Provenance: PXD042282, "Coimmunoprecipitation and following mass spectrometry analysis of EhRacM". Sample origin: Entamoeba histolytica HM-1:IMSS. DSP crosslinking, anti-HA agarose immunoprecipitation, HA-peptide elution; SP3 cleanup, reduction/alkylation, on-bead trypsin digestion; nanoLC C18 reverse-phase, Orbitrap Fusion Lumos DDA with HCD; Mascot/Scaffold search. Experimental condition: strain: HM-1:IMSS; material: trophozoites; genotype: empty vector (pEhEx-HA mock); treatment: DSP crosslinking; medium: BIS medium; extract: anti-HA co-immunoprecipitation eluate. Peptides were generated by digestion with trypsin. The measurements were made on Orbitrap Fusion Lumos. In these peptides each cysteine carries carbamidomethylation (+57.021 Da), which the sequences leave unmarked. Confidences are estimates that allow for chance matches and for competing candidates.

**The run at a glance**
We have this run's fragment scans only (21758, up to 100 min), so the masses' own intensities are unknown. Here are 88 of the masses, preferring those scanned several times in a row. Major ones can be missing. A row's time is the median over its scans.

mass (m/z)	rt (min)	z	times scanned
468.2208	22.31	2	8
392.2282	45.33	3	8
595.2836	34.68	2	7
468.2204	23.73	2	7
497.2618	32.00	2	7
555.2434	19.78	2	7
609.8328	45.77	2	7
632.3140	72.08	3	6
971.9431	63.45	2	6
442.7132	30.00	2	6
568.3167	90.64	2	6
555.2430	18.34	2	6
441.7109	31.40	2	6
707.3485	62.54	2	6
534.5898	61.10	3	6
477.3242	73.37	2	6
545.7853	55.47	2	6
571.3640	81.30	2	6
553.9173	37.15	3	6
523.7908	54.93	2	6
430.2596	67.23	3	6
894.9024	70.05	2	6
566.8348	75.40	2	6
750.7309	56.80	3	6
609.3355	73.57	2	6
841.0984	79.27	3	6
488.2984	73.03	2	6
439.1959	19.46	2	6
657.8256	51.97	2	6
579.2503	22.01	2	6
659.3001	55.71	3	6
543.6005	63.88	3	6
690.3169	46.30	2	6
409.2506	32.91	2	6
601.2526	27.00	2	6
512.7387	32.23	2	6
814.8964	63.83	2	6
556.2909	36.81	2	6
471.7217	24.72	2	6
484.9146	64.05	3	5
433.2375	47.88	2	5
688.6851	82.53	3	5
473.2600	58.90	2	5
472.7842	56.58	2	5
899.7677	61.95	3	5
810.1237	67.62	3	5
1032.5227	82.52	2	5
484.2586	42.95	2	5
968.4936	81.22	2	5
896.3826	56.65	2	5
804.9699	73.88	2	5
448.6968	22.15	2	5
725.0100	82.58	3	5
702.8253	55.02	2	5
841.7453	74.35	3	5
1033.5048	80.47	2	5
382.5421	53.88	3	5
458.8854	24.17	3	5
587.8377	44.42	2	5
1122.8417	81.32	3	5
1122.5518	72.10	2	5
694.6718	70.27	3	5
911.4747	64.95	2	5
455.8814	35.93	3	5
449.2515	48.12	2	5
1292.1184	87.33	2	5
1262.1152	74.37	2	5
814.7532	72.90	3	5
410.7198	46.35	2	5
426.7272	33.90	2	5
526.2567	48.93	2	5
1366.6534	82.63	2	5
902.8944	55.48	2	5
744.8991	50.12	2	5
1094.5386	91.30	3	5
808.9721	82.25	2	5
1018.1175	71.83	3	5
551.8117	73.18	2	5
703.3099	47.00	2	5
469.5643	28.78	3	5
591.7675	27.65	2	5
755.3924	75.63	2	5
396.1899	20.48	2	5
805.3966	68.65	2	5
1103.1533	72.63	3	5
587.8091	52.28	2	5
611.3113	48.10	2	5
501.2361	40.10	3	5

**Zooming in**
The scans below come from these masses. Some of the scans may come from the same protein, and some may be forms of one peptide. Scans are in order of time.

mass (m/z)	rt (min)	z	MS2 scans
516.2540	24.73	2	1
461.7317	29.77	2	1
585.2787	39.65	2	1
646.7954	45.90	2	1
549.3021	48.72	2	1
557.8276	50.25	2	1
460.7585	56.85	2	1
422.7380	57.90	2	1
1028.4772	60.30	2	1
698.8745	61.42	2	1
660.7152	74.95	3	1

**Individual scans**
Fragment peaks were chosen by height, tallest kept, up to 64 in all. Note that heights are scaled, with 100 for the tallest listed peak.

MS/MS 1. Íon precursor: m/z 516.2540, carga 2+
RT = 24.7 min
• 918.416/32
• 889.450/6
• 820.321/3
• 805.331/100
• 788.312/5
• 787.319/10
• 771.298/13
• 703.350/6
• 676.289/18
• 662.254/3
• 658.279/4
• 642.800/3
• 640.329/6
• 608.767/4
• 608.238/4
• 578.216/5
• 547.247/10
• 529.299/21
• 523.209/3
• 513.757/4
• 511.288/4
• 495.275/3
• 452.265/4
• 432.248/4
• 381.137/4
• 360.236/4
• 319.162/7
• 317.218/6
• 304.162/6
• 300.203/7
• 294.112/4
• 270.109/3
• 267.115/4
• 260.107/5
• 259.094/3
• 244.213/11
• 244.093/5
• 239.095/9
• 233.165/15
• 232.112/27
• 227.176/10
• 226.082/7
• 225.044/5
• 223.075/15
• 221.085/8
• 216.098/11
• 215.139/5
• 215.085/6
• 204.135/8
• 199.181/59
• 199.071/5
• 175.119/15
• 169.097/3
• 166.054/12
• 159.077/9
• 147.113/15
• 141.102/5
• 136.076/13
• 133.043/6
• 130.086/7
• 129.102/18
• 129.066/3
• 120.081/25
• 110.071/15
Sequence: IIEENEER
Est. probability: 99%
Ion assignments: 175.119: y1, 304.162: y2, 547.247: y4, 676.289: y5, 805.331: y6, 918.416: y7, 227.176: b2, 658.279: y5-H2O, 787.319: y6-H2O, 788.312: y6-NH3, 199.181: a2

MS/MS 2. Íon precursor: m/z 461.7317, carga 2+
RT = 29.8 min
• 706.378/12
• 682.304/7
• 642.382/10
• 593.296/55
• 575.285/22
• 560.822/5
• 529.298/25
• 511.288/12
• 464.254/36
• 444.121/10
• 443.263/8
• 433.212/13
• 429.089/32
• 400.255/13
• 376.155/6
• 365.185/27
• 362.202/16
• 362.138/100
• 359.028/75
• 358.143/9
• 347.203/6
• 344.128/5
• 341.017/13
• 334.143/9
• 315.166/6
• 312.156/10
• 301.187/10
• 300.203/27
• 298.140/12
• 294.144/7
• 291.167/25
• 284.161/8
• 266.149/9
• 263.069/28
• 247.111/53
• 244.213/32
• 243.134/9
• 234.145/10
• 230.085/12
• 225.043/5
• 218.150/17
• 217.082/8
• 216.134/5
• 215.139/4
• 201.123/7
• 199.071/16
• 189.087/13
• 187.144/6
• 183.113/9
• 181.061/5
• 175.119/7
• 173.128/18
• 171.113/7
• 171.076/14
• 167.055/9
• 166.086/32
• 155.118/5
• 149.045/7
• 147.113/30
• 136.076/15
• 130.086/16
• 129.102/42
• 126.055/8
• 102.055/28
Sequence: ESIEVM(ox)AK
Est. probability: 99%
Ion assignments: 147.113: y1, 218.150: y2, 365.185: y3, 464.254: y4, 593.296: y5, 706.378: y6, 217.082: b2, 129.102: y1-H2O, 130.086: y1-NH3, 201.123: y2-NH3, 301.187: y3-CH4SO, 400.255: y4-CH4SO, 529.298: y5-CH4SO, 575.285: y5-H2O, 642.382: y6-CH4SO, 199.071: b2-H2O, 312.156: b3-H2O, 102.055: a1, 189.087: a2, 358.143: EVM(ox)-H2O internal, 376.155: EVM(ox) internal

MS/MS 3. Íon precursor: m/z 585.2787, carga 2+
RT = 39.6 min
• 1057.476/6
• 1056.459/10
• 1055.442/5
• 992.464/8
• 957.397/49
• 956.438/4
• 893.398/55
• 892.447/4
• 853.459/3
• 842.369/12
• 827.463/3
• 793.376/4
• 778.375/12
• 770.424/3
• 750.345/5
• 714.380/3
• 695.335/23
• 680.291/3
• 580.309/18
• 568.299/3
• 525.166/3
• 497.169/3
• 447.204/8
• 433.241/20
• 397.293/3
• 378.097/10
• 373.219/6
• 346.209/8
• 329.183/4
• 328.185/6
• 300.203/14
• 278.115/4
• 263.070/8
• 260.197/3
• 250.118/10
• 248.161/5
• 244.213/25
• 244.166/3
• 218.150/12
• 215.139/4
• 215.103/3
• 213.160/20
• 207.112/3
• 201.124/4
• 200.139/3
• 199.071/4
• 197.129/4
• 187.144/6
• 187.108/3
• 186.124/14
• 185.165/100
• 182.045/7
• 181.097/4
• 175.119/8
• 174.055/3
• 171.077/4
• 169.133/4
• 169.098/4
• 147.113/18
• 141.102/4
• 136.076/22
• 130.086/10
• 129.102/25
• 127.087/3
Sequence: LVDM(ox)DFSQAK
Est. probability: 99%
Ion assignments: 147.113: y1, 218.150: y2, 346.209: y3, 433.241: y4, 580.309: y5, 695.335: y6, 842.369: y7, 957.397: y8, 1056.459: y9, 213.160: b2, 328.185: b3, 129.102: y1-H2O, 130.086: y1-NH3, 200.139: y2-H2O, 201.124: y2-NH3, 329.183: y3-NH3, 778.375: y7-CH4SO, 893.398: y8-CH4SO, 992.464: y9-CH4SO, 185.165: a2, 187.108: VD-CO internal, 215.103: VD internal, 263.070: DM(ox) internal, 378.097: DM(ox)D internal, 497.169: M(ox)DFS internal, 525.166: DM(ox)DF internal

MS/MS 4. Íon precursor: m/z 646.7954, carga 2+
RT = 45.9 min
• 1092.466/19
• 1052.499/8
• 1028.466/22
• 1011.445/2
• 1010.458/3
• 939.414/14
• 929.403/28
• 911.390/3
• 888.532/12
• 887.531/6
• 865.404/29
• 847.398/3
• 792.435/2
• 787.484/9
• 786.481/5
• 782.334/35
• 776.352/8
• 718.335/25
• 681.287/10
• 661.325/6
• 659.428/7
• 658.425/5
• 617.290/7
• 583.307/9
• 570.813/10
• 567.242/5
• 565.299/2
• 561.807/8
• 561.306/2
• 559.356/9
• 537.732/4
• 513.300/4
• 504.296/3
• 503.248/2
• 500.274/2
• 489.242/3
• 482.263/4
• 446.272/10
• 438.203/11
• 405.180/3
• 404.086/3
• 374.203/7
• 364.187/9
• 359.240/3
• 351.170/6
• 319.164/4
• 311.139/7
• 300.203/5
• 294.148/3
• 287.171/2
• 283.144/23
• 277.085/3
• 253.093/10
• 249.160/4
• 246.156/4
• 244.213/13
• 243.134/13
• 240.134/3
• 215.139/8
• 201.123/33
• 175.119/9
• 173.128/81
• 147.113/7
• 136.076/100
Sequence: SLYFTNESGM(ox)K
Est. probability: 99%
Ion assignments: 147.113: y1, 294.148: y2, 351.170: y3, 438.203: y4, 567.242: y5, 681.287: y6, 782.334: y7, 929.403: y8, 1092.466: y9, 201.123: b2, 364.187: b3, 287.171: y3-CH4SO, 374.203: y4-CH4SO, 503.248: y5-CH4SO, 617.290: y6-CH4SO, 718.335: y7-CH4SO, 865.404: y8-CH4SO, 911.390: y8-H2O, 1028.466: y9-CH4SO, 537.732: y9-H2O++, 173.128: a2, 283.144: YF-CO internal, 311.139: YF internal, 136.076: imm. Y

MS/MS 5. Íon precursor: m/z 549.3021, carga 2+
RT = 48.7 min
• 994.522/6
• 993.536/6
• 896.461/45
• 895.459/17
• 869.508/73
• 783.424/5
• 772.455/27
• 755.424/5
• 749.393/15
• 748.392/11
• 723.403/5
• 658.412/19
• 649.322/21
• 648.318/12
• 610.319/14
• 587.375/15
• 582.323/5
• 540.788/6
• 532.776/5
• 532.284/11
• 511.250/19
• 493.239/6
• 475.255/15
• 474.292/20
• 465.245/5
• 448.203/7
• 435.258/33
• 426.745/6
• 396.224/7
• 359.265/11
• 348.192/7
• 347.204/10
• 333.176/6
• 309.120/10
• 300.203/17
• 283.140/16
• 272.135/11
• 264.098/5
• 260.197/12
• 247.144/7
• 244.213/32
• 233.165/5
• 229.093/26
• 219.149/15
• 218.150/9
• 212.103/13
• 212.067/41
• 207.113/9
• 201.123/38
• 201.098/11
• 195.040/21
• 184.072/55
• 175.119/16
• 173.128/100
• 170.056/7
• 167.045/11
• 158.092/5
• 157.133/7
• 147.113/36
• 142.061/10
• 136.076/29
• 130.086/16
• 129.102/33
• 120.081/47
Sequence: NNPNAIDVLK
Est. probability: 99%
Ion assignments: 147.113: y1, 260.197: y2, 359.265: y3, 474.292: y4, 587.375: y5, 658.412: y6, 772.455: y7, 869.508: y8, 435.258: y8++, 229.093: b2, 129.102: y1-H2O, 130.086: y1-NH3, 755.424: y7-NH3, 426.745: y8-NH3++, 212.067: b2-NH3, 309.120: b3-NH3, 201.098: a2, 540.788: prec-NH3++, 283.140: PNA internal, 396.224: PNAI internal, 511.250: PNAID internal, 610.319: PNAIDV internal
Further peaks fit a co-eluting peptide: TVFVTVDDAK, charge 2, m/z 547.79; its peaks: 201.123: b2, 218.150: y2, 333.176: y3, 348.192: b3, 448.203: y4, 648.318: y6

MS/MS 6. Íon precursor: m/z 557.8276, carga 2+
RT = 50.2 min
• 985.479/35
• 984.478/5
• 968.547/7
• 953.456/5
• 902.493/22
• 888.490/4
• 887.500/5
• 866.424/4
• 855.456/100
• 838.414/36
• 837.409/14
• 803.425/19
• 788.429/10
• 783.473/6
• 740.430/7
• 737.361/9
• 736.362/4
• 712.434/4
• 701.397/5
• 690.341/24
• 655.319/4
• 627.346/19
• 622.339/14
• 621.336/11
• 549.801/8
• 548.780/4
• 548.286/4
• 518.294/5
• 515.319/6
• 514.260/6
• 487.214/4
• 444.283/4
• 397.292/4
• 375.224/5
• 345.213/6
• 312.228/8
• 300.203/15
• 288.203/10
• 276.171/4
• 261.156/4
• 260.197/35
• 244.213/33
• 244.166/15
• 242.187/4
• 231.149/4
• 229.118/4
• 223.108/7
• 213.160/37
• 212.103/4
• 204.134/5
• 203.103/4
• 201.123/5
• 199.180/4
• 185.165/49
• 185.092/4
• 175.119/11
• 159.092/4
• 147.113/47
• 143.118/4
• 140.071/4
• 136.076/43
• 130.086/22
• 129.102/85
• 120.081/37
Sequence: VIVIGDTNVGK
Est. probability: 60%
Next best: IVVIGDQSVGK 30%
The fragments do not clearly separate these candidates.
Ion assignments, taking the likeliest candidate: 147.113: y1, 204.134: y2, 518.294: y5, 690.341: y7, 803.425: y8, 902.493: y9, 213.160: b2, 312.228: b3, 968.547: b10, 129.102: y1-H2O, 130.086: y1-NH3, 185.165: a2
Further peaks fit a co-eluting peptide: KFTDFGEIR, charge 2, m/z 556.79; its peaks: 175.119: y1, 276.171: b2, 288.203: y2, 621.336: y5, 736.362: y6, 837.409: y7, 984.478: y8

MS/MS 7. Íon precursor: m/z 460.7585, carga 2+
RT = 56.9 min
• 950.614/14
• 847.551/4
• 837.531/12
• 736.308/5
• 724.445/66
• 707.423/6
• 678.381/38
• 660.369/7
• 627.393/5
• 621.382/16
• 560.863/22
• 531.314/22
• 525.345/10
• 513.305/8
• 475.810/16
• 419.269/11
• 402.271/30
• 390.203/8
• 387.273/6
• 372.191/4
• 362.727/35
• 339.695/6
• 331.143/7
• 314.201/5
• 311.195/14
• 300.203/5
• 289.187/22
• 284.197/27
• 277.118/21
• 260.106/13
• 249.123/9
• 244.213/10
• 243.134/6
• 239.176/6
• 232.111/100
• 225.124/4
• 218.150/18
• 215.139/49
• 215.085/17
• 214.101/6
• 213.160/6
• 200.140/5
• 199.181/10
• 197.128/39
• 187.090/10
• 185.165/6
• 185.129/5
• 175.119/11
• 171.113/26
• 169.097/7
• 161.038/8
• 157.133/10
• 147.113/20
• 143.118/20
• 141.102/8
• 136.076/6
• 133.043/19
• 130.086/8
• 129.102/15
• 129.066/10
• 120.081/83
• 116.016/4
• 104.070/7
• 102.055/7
Sequence: EIFELAAK
Est. probability: 99%
Ion assignments: 147.113: y1, 218.150: y2, 289.187: y3, 402.271: y4, 531.314: y5, 678.381: y6, 339.695: y6++, 243.134: b2, 390.203: b3, 129.102: y1-H2O, 130.086: y1-NH3, 200.140: y2-H2O, 513.305: y5-H2O, 660.369: y6-H2O, 225.124: b2-H2O, 372.191: b3-H2O, 102.055: a1, 215.139: a2, 120.081: imm. F

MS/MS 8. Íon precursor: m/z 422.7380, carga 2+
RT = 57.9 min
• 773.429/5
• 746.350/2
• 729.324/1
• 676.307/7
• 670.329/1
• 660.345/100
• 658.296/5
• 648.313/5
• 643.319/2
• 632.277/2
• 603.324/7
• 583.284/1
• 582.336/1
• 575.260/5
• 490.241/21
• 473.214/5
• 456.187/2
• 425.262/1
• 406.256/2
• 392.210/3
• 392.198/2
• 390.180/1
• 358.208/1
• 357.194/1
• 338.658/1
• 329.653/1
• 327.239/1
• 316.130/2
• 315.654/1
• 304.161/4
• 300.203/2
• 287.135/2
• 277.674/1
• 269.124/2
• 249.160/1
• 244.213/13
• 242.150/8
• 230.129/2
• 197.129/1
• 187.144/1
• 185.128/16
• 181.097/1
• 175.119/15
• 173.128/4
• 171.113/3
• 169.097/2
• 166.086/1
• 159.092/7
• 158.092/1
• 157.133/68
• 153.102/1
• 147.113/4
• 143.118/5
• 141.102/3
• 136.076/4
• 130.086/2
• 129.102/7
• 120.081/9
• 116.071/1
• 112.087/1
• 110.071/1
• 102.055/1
Sequence: ALGLWER
Est. probability: 99%
Ion assignments: 175.119: y1, 304.161: y2, 490.241: y3, 603.324: y4, 660.345: y5, 773.429: y6, 185.128: b2, 242.150: b3, 158.092: y1-NH3, 287.135: y2-NH3, 473.214: y3-NH3, 643.319: y5-NH3, 157.133: a2, 143.118: LG-CO internal, 171.113: LG internal, 316.130: WE internal, 357.194: GLW internal, 102.055: imm. E, 112.087: imm. R-NH3, 159.092: imm. W

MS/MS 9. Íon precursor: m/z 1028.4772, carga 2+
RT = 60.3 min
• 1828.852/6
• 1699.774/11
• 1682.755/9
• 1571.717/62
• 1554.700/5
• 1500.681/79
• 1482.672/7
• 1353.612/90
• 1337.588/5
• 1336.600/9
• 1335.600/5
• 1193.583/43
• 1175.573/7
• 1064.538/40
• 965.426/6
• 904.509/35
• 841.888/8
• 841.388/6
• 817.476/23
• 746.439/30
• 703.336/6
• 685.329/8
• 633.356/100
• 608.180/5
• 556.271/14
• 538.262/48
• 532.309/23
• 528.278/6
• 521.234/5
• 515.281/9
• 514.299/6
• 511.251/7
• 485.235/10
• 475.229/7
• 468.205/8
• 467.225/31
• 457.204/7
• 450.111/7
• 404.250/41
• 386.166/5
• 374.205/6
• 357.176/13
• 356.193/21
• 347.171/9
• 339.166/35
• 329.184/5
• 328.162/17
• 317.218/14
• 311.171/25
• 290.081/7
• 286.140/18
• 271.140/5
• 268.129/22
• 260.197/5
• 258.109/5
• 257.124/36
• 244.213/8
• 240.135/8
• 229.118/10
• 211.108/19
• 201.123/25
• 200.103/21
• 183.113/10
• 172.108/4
Sequence: EVGAQAFCECSAITQSGLK
Est. probability: 99%
Ion assignments: 260.197: y2, 317.218: y3, 404.250: y4, 532.309: y5, 633.356: y6, 746.439: y7, 817.476: y8, 904.509: y9, 1064.538: y10, 1193.583: y11, 1353.612: y12, 1500.681: y13, 1571.717: y14, 1699.774: y15, 229.118: b2, 286.140: b3, 357.176: b4, 485.235: b5, 556.271: b6, 703.336: b7, 514.299: y5-H2O, 515.281: y5-NH3, 1175.573: y11-H2O, 1335.600: y12-H2O, 1482.672: y13-H2O, 1554.700: y14-NH3, 1682.755: y15-NH3, 841.388: y15-H2O++, 211.108: b2-H2O, 268.129: b3-H2O, 339.166: b4-H2O, 467.225: b5-H2O, 468.205: b5-NH3, 538.262: b6-H2O, 685.329: b7-H2O, 201.123: a2, 329.184: a4, 528.278: a6, 172.108: AQ-CO internal, 200.103: AQ internal, 257.124: GAQ internal, 271.140: AQA internal, 290.081: CE internal, 328.162: GAQA internal, 347.171: QAF internal, 356.193: VGAQ internal, 450.111: CEC internal, 841.888: y15-H2O++ M+1, 1336.600: y12-H2O M+1

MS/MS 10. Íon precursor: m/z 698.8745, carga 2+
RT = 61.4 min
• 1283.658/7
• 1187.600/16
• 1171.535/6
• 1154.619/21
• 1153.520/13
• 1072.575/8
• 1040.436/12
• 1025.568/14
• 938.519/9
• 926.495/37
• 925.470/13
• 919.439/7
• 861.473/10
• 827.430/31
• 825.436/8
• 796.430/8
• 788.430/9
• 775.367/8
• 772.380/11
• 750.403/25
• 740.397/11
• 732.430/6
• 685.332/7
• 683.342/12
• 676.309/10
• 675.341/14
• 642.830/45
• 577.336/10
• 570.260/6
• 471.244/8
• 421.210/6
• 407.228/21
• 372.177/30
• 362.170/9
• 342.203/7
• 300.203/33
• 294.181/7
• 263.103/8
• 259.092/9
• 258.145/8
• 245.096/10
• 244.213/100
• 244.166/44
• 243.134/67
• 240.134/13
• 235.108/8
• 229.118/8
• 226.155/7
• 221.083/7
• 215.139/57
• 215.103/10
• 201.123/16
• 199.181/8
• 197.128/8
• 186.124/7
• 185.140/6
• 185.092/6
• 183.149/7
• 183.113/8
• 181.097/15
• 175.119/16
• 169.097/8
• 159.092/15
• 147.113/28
Sequence: IEEVVSYGLYPK
Est. probability: 99%
Ion assignments: 147.113: y1, 244.166: y2, 407.228: y3, 577.336: y5, 740.397: y6, 827.430: y7, 926.495: y8, 1025.568: y9, 1154.619: y10, 1283.658: y11, 243.134: b2, 372.177: b3, 471.244: b4, 226.155: y2-H2O, 215.139: a2, 421.210: SYGL internal

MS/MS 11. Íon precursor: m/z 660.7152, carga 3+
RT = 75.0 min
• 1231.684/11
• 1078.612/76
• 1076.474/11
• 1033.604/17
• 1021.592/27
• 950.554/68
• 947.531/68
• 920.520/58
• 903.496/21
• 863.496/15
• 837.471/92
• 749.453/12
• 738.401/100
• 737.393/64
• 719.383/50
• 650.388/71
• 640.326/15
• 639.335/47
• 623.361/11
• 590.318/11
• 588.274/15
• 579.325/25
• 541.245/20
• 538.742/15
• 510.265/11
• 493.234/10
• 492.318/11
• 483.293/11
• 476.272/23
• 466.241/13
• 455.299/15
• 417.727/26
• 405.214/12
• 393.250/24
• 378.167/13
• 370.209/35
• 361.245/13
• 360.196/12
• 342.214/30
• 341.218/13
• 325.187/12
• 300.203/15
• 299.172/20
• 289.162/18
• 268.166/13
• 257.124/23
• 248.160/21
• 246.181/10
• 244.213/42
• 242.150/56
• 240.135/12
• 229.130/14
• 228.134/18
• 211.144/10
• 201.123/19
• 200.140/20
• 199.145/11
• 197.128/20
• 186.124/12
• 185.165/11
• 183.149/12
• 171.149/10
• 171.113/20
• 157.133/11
Sequence: NITHLASPLLGNVGTVFVK
Est. probability: 99%
Ion assignments: 246.181: y2, 393.250: y3, 197.128: y3++, 492.318: y4, 650.388: y6, 749.453: y7, 863.496: y8, 920.520: y9, 1033.604: y10, 228.134: b2, 466.241: b4, 579.325: b5, 737.393: b7, 417.727: b8++, 947.531: b9, 1231.684: b12, 903.496: y9-NH3, 719.383: b7-H2O, 360.196: b7-H2O++, 200.140: a2, 405.214: GTVF internal
Further peaks fit a co-eluting peptide: GALGALVVYDITK, charge 2, m/z 660.38; its peaks: 242.150: b3, 248.160: y2, 299.172: b4, 361.245: y3, 370.209: b5, 476.272: y4, 483.293: b6, 639.335: y5, 738.401: y6, 837.471: y7, 950.554: y8, 1021.592: y9, 1078.612: y10

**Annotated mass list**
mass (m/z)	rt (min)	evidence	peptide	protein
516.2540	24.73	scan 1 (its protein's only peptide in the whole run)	IIEENEER	Rad50/SbcC-type AAA domain-containing protein (C4M2L7) (rests on one peptide)
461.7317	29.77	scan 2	ESIEVM(ox)AK	small monomeric GTPase (C4M3R0)
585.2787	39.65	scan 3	LVDM(ox)DFSQAK	acetyl-CoA carboxytransferase (C4M6A4)
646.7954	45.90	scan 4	SLYFTNESGM(ox)K	acetyl-CoA carboxytransferase (C4M6A4)
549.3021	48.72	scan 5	NNPNAIDVLK	small monomeric GTPase (C4M3R0)
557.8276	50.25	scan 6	VIVIGDTNVGK (uncertain)	small monomeric GTPase (C4M3R0), if the peptide is right
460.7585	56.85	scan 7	EIFELAAK	small monomeric GTPase (C4M3R0)
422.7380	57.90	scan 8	ALGLWER	acetyl-CoA carboxytransferase (C4M6A4)
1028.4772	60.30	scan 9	EVGAQAFCECSAITQSGLK	small monomeric GTPase (C4M3R0)
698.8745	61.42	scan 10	IEEVVSYGLYPK	acetyl-CoA carboxytransferase (C4M6A4)
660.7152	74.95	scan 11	NITHLASPLLGNVGTVFVK	acetyl-CoA carboxytransferase (C4M6A4)

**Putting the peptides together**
- Scans 2, 5, 7 and 9: 4 peptides of small monomeric GTPase (EHI_146180, C4M3R0). These scans cover residues 123-132 and 142-176 of its 216 residues. Scan 6 may belong here too.
- Scans 3, 4, 8, 10 and 11: 5 peptides of acetyl-CoA carboxytransferase (EHI_082530, C4M6A4). These scans cover residues 904-914, 939-945, 1039-1048, 1061-1072 and 1168-1186 of its 1244 residues.